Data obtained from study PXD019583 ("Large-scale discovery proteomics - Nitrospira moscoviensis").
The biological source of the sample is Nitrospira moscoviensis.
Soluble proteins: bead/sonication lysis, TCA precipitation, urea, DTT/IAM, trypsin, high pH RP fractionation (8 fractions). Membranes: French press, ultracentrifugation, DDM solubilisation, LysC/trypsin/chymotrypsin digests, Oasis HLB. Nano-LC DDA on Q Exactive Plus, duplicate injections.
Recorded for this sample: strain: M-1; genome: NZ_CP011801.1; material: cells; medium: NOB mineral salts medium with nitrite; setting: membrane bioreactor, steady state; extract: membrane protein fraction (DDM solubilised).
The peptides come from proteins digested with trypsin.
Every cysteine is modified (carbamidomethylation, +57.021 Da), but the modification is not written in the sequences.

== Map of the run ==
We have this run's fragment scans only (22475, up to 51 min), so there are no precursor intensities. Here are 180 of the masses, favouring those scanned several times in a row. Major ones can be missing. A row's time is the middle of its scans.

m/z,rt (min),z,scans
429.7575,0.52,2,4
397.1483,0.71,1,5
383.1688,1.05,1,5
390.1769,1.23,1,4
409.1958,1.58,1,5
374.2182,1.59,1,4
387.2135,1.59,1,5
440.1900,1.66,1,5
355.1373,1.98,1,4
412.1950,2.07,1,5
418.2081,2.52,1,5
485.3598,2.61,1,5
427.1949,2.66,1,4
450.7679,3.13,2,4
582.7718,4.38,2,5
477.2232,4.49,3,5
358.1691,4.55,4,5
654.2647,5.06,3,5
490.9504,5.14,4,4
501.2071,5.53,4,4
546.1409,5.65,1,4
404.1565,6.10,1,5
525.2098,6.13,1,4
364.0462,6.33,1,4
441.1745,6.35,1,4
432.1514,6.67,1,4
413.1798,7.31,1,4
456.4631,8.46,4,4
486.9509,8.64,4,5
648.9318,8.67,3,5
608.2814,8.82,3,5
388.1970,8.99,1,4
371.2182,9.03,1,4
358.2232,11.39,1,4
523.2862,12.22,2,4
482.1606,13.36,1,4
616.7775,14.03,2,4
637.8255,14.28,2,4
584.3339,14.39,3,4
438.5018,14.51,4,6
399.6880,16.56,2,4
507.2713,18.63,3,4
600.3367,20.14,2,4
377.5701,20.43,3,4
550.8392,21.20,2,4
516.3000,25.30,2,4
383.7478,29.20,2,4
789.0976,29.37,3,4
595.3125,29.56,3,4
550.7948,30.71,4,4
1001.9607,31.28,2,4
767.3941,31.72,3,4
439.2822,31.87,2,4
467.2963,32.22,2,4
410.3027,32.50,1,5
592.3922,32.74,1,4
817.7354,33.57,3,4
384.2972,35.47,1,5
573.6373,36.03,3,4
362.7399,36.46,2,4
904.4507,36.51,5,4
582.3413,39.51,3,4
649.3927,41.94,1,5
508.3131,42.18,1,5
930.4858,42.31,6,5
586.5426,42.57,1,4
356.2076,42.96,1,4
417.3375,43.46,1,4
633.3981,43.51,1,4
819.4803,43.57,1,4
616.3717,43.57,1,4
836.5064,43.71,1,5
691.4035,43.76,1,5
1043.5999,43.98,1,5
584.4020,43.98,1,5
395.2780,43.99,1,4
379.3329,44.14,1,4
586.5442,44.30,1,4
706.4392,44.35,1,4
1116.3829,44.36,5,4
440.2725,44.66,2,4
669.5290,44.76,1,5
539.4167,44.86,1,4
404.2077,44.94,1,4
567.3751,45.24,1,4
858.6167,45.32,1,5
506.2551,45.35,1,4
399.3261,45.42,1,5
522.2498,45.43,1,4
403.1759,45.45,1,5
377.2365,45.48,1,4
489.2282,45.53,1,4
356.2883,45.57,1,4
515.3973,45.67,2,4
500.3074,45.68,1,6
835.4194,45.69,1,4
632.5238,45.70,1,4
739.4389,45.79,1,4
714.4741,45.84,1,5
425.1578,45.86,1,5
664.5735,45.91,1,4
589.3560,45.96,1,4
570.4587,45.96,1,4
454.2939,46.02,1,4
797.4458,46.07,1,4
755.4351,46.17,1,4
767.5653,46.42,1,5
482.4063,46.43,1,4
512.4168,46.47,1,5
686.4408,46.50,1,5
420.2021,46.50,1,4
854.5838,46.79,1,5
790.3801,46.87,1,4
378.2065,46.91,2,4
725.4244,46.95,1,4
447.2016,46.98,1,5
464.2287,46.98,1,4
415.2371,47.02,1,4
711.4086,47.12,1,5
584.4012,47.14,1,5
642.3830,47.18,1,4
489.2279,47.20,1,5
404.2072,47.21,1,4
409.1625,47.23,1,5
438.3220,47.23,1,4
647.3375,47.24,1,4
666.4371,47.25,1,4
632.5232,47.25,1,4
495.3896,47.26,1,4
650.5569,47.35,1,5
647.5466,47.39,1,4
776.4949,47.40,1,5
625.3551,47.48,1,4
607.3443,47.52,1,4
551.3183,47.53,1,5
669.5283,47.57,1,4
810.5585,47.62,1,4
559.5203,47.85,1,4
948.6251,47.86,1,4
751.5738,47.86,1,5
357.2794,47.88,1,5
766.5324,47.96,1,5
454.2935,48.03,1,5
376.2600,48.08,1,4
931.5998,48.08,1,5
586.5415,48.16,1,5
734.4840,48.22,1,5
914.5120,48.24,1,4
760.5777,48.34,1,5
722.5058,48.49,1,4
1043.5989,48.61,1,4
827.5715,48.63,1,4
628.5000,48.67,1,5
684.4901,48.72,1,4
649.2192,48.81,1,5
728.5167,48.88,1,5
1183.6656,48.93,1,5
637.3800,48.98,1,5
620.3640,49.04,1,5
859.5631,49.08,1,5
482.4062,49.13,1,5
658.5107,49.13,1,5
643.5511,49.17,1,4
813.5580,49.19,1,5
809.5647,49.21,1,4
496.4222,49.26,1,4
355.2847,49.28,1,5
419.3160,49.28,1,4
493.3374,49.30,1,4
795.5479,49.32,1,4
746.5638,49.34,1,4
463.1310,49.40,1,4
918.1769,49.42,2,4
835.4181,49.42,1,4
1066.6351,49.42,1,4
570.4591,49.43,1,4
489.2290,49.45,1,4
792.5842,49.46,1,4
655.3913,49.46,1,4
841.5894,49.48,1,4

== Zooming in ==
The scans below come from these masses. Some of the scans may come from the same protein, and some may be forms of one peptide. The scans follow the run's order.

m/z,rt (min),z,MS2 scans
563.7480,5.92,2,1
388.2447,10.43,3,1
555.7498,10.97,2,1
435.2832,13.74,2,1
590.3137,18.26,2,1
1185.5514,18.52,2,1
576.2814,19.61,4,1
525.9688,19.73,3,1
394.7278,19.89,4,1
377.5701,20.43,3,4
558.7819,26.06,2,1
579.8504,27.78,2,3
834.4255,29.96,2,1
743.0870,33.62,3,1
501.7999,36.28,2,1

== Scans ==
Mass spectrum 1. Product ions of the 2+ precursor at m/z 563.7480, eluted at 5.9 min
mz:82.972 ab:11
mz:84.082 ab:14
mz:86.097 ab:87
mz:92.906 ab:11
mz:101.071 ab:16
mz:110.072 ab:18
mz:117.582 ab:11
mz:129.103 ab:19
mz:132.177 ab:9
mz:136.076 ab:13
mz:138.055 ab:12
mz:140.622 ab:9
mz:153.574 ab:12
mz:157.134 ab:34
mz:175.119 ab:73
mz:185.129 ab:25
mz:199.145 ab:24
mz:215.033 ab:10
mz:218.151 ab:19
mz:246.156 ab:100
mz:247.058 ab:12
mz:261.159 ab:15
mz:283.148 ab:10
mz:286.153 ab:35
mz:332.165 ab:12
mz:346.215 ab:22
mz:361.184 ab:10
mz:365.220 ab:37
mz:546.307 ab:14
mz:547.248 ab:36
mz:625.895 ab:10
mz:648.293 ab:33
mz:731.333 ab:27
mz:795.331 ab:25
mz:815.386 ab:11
Sequences that fit:
1. LAM(+15.99)M(+15.99)TGEDAR, 0.99
From: DNA-directed RNA polymerase subunit omega (rpoZ, A0A0K2GC18)
Matched peaks: y(1) 175.119, y(2) 246.156, y(3) 361.184, y(5) 547.248, y(6) 648.293, y(7) 795.331, b(2) 185.129, b(3) 332.165, y(7)-CH4SO 731.333, a(2) 157.134, L/I immonium 86.097

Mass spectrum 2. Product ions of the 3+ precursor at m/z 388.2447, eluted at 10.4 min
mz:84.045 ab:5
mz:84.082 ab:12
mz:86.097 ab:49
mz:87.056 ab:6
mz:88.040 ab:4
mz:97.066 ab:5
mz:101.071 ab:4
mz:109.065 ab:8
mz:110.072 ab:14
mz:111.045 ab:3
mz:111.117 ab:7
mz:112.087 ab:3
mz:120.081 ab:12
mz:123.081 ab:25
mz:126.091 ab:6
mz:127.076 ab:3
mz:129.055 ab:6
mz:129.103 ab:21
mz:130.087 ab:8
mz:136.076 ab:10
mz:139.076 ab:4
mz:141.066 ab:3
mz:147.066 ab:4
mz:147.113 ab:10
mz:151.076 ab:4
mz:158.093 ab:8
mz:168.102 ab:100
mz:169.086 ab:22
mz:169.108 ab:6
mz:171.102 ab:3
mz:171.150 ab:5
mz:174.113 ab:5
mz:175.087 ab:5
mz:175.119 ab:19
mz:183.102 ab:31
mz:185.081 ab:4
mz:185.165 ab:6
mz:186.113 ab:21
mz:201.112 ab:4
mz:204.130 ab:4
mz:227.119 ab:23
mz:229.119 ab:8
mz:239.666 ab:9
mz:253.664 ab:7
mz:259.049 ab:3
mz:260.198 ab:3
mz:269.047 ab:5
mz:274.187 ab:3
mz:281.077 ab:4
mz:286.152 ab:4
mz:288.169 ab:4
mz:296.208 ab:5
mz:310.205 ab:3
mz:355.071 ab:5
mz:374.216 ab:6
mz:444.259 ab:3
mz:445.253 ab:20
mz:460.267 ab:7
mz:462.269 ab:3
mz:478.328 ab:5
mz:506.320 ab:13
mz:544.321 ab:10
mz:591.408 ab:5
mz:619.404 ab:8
Sequences that fit:
1. HRLVIVAAQR, 0.99
From: DNA-directed RNA polymerase subunit omega (rpoZ, A0A0K2GC18)
Matched peaks: y(1) 175.119, y(3) 374.216, y(4) 445.253, y(5) 544.321, b(3) 2+ 204.130, b(4) 506.320, b(4) 2+ 253.664, b(5) 619.404, b(5) 2+ 310.205, y(1)-NH3 158.093, y(2)-NH3 286.152, b(2)-NH3 2+ 139.076, a(4) 478.328, a(5) 591.408, Q-NH3 immonium 84.045, L/I immonium 86.097, Q immonium 101.071, H immonium 110.072, R-NH3 immonium 112.087

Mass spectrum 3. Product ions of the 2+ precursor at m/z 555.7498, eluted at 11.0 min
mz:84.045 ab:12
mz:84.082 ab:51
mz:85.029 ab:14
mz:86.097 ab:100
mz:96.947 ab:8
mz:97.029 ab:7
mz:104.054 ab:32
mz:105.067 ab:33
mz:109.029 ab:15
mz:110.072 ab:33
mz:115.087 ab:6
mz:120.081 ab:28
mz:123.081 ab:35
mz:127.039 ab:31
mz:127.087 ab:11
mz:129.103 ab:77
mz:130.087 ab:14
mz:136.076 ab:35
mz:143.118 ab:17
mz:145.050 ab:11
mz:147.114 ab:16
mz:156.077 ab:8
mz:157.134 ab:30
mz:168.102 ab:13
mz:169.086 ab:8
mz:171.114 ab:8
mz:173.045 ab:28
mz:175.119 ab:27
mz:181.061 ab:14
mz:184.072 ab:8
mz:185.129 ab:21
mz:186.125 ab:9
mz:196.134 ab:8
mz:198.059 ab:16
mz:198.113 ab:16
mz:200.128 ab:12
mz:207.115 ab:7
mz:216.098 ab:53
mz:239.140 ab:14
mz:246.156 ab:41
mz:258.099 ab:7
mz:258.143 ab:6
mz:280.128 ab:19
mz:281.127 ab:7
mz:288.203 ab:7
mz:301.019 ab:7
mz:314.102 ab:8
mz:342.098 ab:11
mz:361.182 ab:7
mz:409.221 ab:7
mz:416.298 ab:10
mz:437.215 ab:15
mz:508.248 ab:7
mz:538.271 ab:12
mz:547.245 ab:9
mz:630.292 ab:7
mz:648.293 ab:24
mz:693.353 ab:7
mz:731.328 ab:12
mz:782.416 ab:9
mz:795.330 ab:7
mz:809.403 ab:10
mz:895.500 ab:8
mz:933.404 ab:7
Relative to scan 1, this peptide measures about 16.00 Da lighter. Shared peaks include scan 1's b(2), y(1), y(2), y(3), y(5), y(6) and y(7).
Sequences that fit:
1. LAMM(+15.99)TGEDAR, 0.98
From: DNA-directed RNA polymerase subunit omega (rpoZ, A0A0K2GC18)
Matched peaks: y(1) 175.119, y(2) 246.156, y(3) 361.182, y(5) 547.245, y(6) 648.293, y(7) 795.330, b(2) 185.129, y(6)-H2O 630.292, y(7)-CH4SO 731.328, y(9)-CH4SO 933.404, a(2) 157.134, E-H2O immonium 84.045, L/I immonium 86.097, M immonium 104.054

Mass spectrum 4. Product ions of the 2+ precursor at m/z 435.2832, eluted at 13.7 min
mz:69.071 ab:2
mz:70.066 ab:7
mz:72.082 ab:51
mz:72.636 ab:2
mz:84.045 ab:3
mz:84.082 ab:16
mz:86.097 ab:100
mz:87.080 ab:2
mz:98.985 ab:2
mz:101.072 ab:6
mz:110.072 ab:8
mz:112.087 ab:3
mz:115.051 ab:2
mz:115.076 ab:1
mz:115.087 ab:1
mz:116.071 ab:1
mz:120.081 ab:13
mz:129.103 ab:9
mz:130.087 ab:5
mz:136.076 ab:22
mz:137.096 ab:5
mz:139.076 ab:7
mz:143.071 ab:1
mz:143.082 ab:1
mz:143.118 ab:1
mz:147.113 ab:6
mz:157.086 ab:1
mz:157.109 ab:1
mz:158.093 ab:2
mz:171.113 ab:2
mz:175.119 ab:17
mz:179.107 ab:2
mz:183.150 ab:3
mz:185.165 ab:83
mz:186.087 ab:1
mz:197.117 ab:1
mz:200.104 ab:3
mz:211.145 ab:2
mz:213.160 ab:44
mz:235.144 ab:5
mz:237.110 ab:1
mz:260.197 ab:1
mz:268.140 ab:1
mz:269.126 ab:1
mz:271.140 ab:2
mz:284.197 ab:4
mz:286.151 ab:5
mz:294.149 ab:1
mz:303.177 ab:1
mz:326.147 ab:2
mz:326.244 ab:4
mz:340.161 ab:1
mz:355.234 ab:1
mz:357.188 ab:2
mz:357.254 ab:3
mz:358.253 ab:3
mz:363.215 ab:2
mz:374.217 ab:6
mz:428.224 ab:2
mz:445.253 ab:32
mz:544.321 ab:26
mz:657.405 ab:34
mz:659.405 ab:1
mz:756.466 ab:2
Against scan 2, this peptide measures about 293.16 Da lighter. Recurring here: scan 2's y(1), y(3), y(4) and y(5). Shifted by that mass: scan 2's b(4) to 213.160 (b(2) here), b(5) to 326.244 (b(3) here).
Sequences that fit:
1. LVIVAAQR, 0.99
From: DNA-directed RNA polymerase subunit omega (rpoZ, A0A0K2GC18)
Matched peaks: y(1) 175.119, y(2) 303.177, y(3) 374.217, y(4) 445.253, y(5) 544.321, y(6) 657.405, b(2) 213.160, b(3) 326.244, y(1)-H2O 157.109, y(1)-NH3 158.093, y(2)-NH3 286.151, y(3)-NH3 357.188, y(4)-NH3 428.224, a(2) 185.165, internal AA-CO 115.087, internal AA 143.082, internal VA-CO 143.118, internal VA 171.113, internal AQ 200.104, internal AAQ 271.140, internal IVA 284.197, internal IVAA 355.234, V immonium 72.082, Q-NH3 immonium 84.045, L/I immonium 86.097, Q immonium 101.072, R-NH3 immonium 112.087

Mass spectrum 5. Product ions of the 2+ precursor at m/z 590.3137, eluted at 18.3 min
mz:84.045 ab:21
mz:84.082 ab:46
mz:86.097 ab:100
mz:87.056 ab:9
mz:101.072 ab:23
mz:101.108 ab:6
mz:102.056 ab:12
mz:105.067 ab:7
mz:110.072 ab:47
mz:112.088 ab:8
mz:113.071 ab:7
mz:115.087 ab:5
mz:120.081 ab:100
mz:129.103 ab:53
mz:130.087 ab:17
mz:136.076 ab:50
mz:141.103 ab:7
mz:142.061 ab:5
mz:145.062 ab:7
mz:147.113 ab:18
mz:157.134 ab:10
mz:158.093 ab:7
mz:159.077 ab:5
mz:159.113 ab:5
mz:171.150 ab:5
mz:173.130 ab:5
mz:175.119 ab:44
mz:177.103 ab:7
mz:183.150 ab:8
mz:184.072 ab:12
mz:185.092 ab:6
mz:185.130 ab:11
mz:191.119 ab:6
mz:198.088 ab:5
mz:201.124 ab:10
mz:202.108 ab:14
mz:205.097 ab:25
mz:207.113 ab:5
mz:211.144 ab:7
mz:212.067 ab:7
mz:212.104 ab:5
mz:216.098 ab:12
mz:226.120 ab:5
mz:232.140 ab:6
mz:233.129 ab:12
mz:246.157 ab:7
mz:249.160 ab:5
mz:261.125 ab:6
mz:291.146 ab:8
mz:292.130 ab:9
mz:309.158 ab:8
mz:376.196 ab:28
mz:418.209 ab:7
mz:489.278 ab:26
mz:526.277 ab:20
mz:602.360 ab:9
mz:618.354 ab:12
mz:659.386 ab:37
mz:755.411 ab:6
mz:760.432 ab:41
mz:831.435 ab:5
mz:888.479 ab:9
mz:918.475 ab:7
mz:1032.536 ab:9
Sequences that fit:
1. FGSQTGLLGSGR, 0.99
From: PDZ domain-containing protein (NITMOv2_3593, A0A0K2GGA6)
Matched peaks: y(1) 175.119, y(2) 232.140, y(4) 376.196, y(5) 489.278, y(6) 602.360, y(7) 659.386, y(8) 760.432, y(9) 888.479, y(11) 1032.536, b(2) 205.097, b(3) 292.130, y(1)-NH3 158.093, a(2) 177.103, internal GS 145.062, internal TG 159.077, internal SQ-H2O 198.088, internal SQ 216.098, Q-NH3 immonium 84.045, L/I immonium 86.097, Q immonium 101.072, R-NH3 immonium 112.088, F immonium 120.081

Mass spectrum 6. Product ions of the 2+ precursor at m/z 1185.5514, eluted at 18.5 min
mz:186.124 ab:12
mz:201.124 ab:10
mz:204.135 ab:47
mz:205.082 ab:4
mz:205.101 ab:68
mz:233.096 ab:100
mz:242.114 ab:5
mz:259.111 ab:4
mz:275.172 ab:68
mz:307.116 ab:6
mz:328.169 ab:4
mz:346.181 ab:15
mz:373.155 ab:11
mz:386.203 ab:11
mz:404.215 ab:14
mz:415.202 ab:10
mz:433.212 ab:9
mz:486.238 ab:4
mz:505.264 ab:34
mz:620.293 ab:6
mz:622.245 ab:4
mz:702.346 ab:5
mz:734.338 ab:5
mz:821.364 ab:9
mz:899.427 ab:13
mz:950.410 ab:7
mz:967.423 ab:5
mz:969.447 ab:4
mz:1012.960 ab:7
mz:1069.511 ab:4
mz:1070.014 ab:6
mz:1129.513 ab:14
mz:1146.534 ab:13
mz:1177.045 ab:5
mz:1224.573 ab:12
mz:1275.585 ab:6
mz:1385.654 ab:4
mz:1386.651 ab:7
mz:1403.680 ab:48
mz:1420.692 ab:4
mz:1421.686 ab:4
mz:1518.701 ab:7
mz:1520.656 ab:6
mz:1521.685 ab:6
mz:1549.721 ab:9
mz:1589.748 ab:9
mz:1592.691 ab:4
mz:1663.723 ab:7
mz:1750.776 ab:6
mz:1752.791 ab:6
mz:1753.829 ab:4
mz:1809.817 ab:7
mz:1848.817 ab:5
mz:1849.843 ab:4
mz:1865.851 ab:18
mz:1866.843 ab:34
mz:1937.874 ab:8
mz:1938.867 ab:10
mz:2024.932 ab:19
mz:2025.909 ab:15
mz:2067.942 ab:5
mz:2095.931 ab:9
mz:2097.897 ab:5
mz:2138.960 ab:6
Sequences that fit:
1. TMISAGGYADTRPVESNDTEAGK, 0.99
From: OmpA-like domain-containing protein (NITMOv2_2507, A0A0K2GD97)
Matched peaks: y(2) 204.135, y(3) 275.172, y(4) 404.215, y(5) 505.264, y(6) 620.293, y(7) 734.338, y(8) 821.364, y(9) 950.410, y(11) 1146.534, y(13) 1403.680, y(13) 2+ 702.346, y(14) 1518.701, y(15) 1589.748, y(16) 1752.791, y(17) 1809.817, y(18) 1866.843, y(19) 1937.874, y(19) 2+ 969.447, y(20) 2024.932, y(20) 2+ 1012.960, y(21) 2+ 1069.511, b(2) 233.096, b(3) 346.181, b(4) 433.212, b(10) 967.423, b(12) 1224.573, b(14) 1420.692, b(15) 1549.721, b(18) 1865.851, b(20) 2095.931, y(2)-H2O 186.124, y(4)-H2O 386.203, y(11)-NH3 1129.513, y(13)-H2O 1385.654, y(13)-NH3 1386.651, y(18)-NH3 1849.843, b(3)-H2O 328.169, b(4)-H2O 415.202, b(5)-H2O 486.238, b(18)-NH3 1848.817, a(2) 205.101, a(20) 2067.942, p-NH3 2+ 1177.045, internal IS 201.124, y(21) 2+ iso1 1070.014, b(14) iso1 1421.686, y(19) iso1 1938.867

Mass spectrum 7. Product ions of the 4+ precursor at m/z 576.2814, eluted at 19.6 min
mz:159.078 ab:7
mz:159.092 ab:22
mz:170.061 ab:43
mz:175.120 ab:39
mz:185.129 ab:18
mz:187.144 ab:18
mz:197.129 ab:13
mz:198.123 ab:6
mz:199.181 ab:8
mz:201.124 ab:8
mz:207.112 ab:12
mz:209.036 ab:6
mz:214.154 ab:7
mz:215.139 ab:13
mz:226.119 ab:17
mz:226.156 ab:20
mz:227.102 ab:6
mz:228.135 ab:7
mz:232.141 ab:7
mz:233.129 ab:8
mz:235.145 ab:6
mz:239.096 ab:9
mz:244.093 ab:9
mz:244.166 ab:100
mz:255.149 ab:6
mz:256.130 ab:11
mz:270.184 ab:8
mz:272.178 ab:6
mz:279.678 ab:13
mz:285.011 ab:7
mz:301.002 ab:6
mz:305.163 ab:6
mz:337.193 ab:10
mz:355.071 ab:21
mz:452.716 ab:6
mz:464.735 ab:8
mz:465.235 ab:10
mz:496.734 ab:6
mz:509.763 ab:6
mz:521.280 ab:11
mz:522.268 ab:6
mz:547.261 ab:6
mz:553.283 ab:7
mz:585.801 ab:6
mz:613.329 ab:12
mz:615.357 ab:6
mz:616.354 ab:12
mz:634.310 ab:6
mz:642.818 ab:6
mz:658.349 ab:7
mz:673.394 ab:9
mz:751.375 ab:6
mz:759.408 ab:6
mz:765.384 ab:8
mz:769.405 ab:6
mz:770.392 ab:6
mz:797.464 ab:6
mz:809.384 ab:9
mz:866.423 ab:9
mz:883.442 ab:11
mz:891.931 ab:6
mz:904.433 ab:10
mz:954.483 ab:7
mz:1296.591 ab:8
Sequences that fit:
1. WLRPSEGGANELGM(+15.99)DDRNLR, 0.90
From: Uncharacterized protein (NITMOv2_2883, A0A0K2GEK4)
Matched peaks: y(1) 175.120, y(4) 2+ 279.678, y(5) 2+ 337.193, y(8) 2+ 496.734, y(9) 2+ 553.283, b(6) 769.405, b(8) 883.442, b(9) 954.483, y(6)-H2O 770.392, y(8)-CH4SO 2+ 464.735, y(9)-CH4SO 2+ 521.280, b(8)-NH3 866.423, a(2) 272.178, internal EGG 244.093, W immonium 159.092

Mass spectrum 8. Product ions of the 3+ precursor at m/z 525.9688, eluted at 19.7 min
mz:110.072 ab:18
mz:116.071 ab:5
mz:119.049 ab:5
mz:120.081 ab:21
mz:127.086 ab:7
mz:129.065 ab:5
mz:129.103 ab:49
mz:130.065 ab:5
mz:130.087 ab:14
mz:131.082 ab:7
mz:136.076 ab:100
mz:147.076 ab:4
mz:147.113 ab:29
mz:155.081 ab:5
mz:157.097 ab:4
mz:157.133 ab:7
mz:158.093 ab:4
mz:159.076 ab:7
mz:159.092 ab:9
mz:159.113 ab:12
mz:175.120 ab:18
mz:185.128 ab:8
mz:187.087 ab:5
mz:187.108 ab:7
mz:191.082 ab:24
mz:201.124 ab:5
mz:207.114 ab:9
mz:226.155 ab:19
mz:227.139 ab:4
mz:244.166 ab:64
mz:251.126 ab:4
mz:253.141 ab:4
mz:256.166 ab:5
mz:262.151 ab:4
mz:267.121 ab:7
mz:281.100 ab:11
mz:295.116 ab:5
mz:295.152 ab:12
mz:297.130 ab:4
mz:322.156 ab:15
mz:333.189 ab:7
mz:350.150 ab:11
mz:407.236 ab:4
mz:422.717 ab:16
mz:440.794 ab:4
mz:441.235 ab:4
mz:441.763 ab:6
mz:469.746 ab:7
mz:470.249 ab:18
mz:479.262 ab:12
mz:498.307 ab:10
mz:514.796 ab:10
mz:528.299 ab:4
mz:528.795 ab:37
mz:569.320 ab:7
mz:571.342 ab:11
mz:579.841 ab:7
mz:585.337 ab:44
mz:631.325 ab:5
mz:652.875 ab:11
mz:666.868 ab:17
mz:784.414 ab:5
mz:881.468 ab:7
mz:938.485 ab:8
Sequences that fit:
1. SSN(+0.98)RRIEIVLYPK, 0.85
From: OmpA-like domain-containing protein (NITMOv2_2507, A0A0K2GD97)
Matched peaks: y(1) 147.113, y(2) 244.166, b(7) 2+ 422.717, b(8) 2+ 479.262, b(9) 2+ 528.795, b(10) 2+ 585.337, b(11) 2+ 666.868, y(1)-H2O 129.103, y(1)-NH3 130.087, y(2)-H2O 226.155, y(2)-NH3 227.139, a(2) 147.076, Y immonium 136.076

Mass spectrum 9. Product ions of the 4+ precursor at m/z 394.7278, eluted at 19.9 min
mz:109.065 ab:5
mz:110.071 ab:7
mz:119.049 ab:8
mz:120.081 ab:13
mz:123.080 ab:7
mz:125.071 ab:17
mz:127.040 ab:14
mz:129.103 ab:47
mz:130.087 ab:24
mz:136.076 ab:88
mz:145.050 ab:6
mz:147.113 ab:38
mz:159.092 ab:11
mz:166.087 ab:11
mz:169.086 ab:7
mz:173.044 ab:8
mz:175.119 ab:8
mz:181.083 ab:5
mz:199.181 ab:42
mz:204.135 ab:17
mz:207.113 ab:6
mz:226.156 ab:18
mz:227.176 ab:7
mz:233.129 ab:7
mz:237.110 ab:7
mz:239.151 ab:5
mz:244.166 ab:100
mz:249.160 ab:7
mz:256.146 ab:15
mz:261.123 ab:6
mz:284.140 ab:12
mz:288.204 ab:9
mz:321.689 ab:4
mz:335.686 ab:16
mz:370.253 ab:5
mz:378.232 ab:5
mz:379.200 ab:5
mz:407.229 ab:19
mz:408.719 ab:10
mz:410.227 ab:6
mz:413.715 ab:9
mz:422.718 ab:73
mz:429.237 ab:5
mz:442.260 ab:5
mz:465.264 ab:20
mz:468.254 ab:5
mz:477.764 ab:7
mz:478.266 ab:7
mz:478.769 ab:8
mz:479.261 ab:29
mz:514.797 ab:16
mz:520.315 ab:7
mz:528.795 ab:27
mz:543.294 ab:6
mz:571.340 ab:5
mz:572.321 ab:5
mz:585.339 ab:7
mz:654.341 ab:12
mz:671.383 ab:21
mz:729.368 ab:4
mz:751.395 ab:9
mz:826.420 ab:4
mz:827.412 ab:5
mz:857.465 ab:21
Same neutral mass as scan 8, at another charge and at about the same time. The peaks in common include scan 8's b(7) 2+, b(8) 2+, b(9) 2+, b(10) 2+, y(1) and y(2).
Sequences that fit:
1. SSN(+0.98)RRIEIVLYPK, 0.90
From: OmpA-like domain-containing protein (NITMOv2_2507, A0A0K2GD97)
Matched peaks: y(1) 147.113, y(2) 244.166, y(3) 407.229, y(4) 520.315, b(7) 2+ 422.718, b(8) 2+ 479.261, b(9) 2+ 528.795, b(10) 2+ 585.339, y(1)-H2O 129.103, y(1)-NH3 130.087, y(2)-H2O 226.156, b(7)-H2O 826.420, b(7)-H2O 2+ 413.715, internal YP-CO 233.129, internal YP 261.123, Y immonium 136.076

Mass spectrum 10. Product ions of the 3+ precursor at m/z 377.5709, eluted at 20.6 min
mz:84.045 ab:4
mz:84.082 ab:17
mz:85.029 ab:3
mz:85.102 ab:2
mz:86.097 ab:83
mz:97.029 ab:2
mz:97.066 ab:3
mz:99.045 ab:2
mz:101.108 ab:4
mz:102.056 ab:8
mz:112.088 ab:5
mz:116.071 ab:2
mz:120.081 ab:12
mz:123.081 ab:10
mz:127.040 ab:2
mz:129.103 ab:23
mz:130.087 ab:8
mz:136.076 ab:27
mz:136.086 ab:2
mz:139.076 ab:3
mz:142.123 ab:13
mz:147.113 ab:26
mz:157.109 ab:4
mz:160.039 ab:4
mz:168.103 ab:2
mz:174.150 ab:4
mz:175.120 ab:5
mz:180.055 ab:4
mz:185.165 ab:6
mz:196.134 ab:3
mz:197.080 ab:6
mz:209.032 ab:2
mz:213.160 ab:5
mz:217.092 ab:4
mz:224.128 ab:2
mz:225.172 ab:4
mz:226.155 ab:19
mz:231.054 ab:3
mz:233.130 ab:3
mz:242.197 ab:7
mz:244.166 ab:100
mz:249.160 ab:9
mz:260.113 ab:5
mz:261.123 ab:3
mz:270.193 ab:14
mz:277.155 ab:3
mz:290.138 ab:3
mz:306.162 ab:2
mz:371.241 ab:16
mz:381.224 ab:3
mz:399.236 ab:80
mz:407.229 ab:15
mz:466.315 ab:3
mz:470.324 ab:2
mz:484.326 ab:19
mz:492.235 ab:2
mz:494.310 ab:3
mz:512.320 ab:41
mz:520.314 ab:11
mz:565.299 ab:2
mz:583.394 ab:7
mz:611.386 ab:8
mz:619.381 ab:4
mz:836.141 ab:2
Against scan 9, this peptide measures about 445.19 Da lighter. The peaks in common include that scan's y(1), y(2), y(3) and y(4).
Sequences that fit:
1. RIEIVLYPK, 0.99
From: OmpA-like domain-containing protein (NITMOv2_2507, A0A0K2GD97)
Matched peaks: y(1) 147.113, y(2) 244.166, y(3) 407.229, y(4) 520.314, y(5) 619.381, b(2) 270.193, b(3) 399.236, b(4) 512.320, b(5) 611.386, y(1)-H2O 129.103, y(1)-NH3 130.087, y(2)-H2O 226.155, b(3)-H2O 381.224, b(4)-H2O 494.310, a(2) 242.197, a(3) 371.241, a(4) 484.326, a(5) 583.394, internal IV-CO 185.165, internal IV 213.160, internal YP-CO 233.130, internal LY-CO 249.160, internal YP 261.123, internal LY 277.155, E-H2O immonium 84.045, K-NH3 immonium 84.082, L/I immonium 86.097, K immonium 101.108, E immonium 102.056, R-NH3 immonium 112.088, Y immonium 136.076

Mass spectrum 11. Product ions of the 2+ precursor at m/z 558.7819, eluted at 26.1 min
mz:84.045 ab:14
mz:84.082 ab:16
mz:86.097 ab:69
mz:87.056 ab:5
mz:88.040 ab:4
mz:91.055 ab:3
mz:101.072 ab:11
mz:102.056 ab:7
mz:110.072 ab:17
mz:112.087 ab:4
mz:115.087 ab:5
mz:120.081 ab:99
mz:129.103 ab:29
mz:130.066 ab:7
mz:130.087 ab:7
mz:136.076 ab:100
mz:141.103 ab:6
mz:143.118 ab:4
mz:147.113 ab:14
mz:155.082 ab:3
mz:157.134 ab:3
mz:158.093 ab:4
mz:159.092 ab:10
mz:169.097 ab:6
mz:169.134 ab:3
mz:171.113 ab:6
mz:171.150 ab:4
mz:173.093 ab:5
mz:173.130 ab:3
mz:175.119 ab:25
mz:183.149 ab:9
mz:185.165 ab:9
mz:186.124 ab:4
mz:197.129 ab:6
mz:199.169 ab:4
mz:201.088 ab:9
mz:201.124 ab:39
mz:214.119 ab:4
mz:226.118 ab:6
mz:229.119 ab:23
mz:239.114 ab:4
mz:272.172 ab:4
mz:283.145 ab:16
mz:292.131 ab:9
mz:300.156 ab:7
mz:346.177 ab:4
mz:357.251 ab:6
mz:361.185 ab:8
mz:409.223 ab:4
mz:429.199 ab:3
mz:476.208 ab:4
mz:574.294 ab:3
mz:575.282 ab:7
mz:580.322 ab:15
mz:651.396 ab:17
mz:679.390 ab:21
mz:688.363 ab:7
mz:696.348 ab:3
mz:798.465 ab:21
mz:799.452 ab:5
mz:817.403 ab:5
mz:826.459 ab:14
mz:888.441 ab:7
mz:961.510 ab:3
Sequences that fit:
1. DLAEIVN(+0.98)ADR, 0.99
From: OmpA-like domain-containing protein (NITMOv2_2507, A0A0K2GD97)
Matched peaks: y(1) 175.119, y(3) 361.185, y(4) 476.208, y(5) 575.282, y(6) 688.363, y(7) 817.403, y(8) 888.441, b(2) 229.119, b(3) 300.156, b(4) 429.199, y(1)-NH3 158.093, a(1) 88.040, a(2) 201.124, E-H2O immonium 84.045, L/I immonium 86.097, E immonium 102.056, R-NH3 immonium 112.087

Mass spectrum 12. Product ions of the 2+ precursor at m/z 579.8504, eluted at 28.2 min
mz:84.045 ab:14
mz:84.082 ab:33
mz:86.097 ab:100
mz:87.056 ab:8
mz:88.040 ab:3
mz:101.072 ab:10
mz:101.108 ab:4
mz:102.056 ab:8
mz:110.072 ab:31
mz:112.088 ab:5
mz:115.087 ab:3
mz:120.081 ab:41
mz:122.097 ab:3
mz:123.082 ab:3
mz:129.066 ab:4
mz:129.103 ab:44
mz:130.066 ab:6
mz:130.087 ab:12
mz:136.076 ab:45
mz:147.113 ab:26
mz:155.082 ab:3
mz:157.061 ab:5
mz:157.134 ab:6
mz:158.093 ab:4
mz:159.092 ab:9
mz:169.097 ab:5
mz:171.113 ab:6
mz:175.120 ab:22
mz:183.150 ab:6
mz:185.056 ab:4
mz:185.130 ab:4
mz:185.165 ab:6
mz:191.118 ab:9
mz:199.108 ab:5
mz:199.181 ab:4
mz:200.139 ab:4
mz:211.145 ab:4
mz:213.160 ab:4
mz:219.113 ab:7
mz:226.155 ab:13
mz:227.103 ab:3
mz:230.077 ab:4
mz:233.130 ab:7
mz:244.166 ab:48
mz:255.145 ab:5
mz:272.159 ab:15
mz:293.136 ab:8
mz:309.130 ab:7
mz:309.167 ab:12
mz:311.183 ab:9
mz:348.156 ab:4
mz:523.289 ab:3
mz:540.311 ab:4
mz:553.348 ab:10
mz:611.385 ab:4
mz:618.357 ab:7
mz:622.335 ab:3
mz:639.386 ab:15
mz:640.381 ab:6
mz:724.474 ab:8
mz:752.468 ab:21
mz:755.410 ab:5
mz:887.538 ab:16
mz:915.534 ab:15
Sequences that fit:
1. (+27.99)-RIEIVLYPK, 0.45
From: OmpA-like domain-containing protein (NITMOv2_2507, A0A0K2GD97), if the peptide is right
Matched peaks: y(1) 147.113, y(2) 244.166, b(4) 540.311, b(5) 639.386, b(6) 752.468, b(7) 915.534, y(1)-H2O 129.103, y(1)-NH3 130.087, y(2)-H2O 226.155, b(4)-NH3 523.289, a(5) 611.385, a(6) 724.474, a(7) 887.538, E-H2O immonium 84.045, K-NH3 immonium 84.082, L/I immonium 86.097, K immonium 101.108, E immonium 102.056, R-NH3 immonium 112.088, Y immonium 136.076

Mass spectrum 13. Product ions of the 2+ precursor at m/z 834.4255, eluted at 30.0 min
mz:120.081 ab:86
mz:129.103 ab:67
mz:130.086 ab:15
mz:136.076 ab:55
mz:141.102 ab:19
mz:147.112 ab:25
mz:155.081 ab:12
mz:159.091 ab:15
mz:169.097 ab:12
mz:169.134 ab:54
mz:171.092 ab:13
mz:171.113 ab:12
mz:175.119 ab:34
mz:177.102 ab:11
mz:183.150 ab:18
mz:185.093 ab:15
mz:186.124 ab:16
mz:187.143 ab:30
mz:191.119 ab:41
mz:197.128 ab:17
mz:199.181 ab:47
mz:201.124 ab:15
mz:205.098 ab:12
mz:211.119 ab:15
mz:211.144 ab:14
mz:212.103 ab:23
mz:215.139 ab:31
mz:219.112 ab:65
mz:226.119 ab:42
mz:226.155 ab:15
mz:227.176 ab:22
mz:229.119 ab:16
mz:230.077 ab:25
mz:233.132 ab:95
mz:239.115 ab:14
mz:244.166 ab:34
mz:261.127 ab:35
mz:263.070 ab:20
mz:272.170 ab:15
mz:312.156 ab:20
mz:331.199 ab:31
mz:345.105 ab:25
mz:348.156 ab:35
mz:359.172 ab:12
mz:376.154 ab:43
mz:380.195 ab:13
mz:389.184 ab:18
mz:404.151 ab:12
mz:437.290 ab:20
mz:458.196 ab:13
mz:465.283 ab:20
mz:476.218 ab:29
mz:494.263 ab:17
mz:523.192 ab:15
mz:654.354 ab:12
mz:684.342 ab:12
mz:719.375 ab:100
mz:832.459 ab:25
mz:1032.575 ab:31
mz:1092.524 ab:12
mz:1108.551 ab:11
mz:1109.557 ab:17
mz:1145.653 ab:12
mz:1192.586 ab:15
Sequences that fit:
1. M(+15.99)IDM(+15.99)LSLLPQYSPK, 0.99
From: DNA-directed RNA polymerase subunit omega (rpoZ, A0A0K2GC18)
Matched peaks: y(1) 147.112, y(2) 244.166, y(3) 331.199, y(4) 494.263, y(6) 719.375, y(7) 832.459, y(9) 1032.575, y(10) 1145.653, b(2) 261.127, b(3) 376.154, b(4) 523.192, y(1)-H2O 129.103, y(1)-NH3 130.086, y(2)-H2O 226.155, b(2)-CH4SO 197.128, b(3)-CH4SO 312.156, a(2) 233.132, a(3) 348.156, internal PQY 389.184, internal PQYS 476.218, Y immonium 136.076

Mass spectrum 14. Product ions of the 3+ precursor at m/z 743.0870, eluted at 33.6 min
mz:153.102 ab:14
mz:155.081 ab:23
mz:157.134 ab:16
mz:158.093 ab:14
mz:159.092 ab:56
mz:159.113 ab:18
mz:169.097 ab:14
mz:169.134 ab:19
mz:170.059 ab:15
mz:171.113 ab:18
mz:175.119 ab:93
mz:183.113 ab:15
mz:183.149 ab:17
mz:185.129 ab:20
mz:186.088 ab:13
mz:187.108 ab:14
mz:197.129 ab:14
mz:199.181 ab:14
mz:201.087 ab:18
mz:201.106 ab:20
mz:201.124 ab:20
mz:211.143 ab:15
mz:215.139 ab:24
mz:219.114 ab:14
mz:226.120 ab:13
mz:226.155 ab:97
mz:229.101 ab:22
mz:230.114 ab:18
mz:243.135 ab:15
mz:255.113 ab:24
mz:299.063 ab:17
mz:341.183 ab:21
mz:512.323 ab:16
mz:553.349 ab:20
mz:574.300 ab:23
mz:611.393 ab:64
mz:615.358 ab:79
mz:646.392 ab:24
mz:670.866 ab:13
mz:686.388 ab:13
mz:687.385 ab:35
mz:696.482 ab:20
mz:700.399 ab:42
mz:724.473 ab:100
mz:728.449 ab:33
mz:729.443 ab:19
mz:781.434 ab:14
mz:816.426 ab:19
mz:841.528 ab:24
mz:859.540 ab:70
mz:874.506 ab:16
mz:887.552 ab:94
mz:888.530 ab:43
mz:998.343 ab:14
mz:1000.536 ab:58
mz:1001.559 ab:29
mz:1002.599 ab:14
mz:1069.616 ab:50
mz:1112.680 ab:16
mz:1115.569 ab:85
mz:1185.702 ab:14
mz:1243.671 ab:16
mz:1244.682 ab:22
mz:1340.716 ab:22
Relative to scan 10, the neutral mass is about 1096.55 Da heavier. The peaks in common include scan 10's b(4) and b(5). Shifted by that mass: that scan's y(1) to 1243.671 (y(11) here), y(2) to 1340.716 (y(12) here).
Sequences that fit:
1. RIEIVLYPKDLAEIVNADR, 0.99
From: OmpA-like domain-containing protein (NITMOv2_2507, A0A0K2GD97)
Matched peaks: y(1) 175.119, y(5) 574.300, y(6) 687.385, y(7) 816.426, y(9) 1000.536, y(10) 1115.569, y(11) 1243.671, y(12) 1340.716, y(12) 2+ 670.866, b(4) 512.323, b(5) 611.393, b(6) 724.473, b(7) 887.552, b(9) 1112.680, y(1)-NH3 158.093, a(6) 696.482, a(7) 859.540, internal PKD 341.183, y(11) iso1 1244.682

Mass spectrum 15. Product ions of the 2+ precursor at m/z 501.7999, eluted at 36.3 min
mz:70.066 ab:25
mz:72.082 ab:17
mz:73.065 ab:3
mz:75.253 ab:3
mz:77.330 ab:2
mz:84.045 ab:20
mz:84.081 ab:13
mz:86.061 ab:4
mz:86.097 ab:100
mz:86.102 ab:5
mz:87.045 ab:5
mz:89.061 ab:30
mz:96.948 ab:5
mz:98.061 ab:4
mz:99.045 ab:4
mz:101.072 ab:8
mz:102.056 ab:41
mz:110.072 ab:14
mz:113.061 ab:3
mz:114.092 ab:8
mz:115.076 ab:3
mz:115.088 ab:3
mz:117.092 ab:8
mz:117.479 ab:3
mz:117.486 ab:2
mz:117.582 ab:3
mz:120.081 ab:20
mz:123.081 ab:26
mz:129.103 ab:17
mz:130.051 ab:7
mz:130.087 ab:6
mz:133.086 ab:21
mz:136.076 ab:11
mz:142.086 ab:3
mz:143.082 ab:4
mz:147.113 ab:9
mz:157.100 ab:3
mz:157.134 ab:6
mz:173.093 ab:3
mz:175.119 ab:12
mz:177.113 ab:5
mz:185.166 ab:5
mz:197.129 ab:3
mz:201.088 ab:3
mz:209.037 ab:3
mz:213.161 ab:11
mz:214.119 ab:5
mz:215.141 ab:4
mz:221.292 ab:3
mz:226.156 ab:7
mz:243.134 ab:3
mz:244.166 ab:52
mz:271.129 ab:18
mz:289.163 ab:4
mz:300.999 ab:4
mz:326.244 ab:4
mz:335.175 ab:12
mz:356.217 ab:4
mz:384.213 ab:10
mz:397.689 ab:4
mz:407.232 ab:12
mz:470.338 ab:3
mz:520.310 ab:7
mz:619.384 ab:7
Compared with scan 10, this peptide measures about 128.11 Da lighter. Recurring here: that scan's y(1), y(2), y(3), y(4) and y(5). Moved by the same mass: that scan's b(2) to 142.086 (b(1) here), b(3) to 271.129 (b(2) here), b(4) to 384.213 (b(3) here).
Sequences that fit:
1. (+27.99)-IEIVLYPK, 0.90
From: OmpA-like domain-containing protein (NITMOv2_2507, A0A0K2GD97)
Matched peaks: y(1) 147.113, y(2) 244.166, y(3) 407.232, y(4) 520.310, y(5) 619.384, b(1) 142.086, b(2) 271.129, b(3) 384.213, y(1)-H2O 129.103, y(1)-NH3 130.087, y(2)-H2O 226.156, a(1) 114.092, a(2) 243.134, a(3) 356.217, internal IV-CO 185.166, internal IV 213.161, internal IVL 326.244, P immonium 70.066, V immonium 72.082, E-H2O immonium 84.045, K-NH3 immonium 84.081, L/I immonium 86.097, E immonium 102.056, Y immonium 136.076

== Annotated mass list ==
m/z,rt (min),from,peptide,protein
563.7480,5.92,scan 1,LAM(+15.99)M(+15.99)TGEDAR,rpoZ
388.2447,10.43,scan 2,HRLVIVAAQR,rpoZ
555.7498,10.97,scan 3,LAMM(+15.99)TGEDAR,rpoZ
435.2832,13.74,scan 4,LVIVAAQR,rpoZ
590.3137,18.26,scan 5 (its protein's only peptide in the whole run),FGSQTGLLGSGR,PDZ domain-containing protein (A0A0K2GGA6) (rests on one peptide)
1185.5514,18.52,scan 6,TMISAGGYADTRPVESNDTEAGK,OmpA-like domain-containing protein (A0A0K2GD97)
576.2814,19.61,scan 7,WLRPSEGGANELGM(+15.99)DDRNLR,Uncharacterized protein (A0A0K2GEK4)
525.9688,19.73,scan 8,SSN(+0.98)RRIEIVLYPK,OmpA-like domain-containing protein (A0A0K2GD97)
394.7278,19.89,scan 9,SSN(+0.98)RRIEIVLYPK,OmpA-like domain-containing protein (A0A0K2GD97)
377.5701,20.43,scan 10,RIEIVLYPK,OmpA-like domain-containing protein (A0A0K2GD97)
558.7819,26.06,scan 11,DLAEIVN(+0.98)ADR,OmpA-like domain-containing protein (A0A0K2GD97)
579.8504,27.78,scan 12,(+27.99)-RIEIVLYPK (only a guess),"OmpA-like domain-containing protein (A0A0K2GD97), if the peptide is right"
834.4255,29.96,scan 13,M(+15.99)IDM(+15.99)LSLLPQYSPK,rpoZ
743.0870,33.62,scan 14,RIEIVLYPKDLAEIVNADR,OmpA-like domain-containing protein (A0A0K2GD97)
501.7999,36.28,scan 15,(+27.99)-IEIVLYPK,OmpA-like domain-containing protein (A0A0K2GD97)

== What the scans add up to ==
- Scans 1, 2, 3, 4 and 13: 4 peptides of DNA-directed RNA polymerase subunit omega (rpoZ, A0A0K2GC18). These scans cover residues 1-14, 20-29 and 87-96 of its 121 residues.
- Scans 6, 8, 9, 10, 11, 14 and 15: 6 peptides of OmpA-like domain-containing protein (NITMOv2_2507, A0A0K2GD97). These scans cover residues 468-513 of its 513 residues. Scan 12 may belong here too.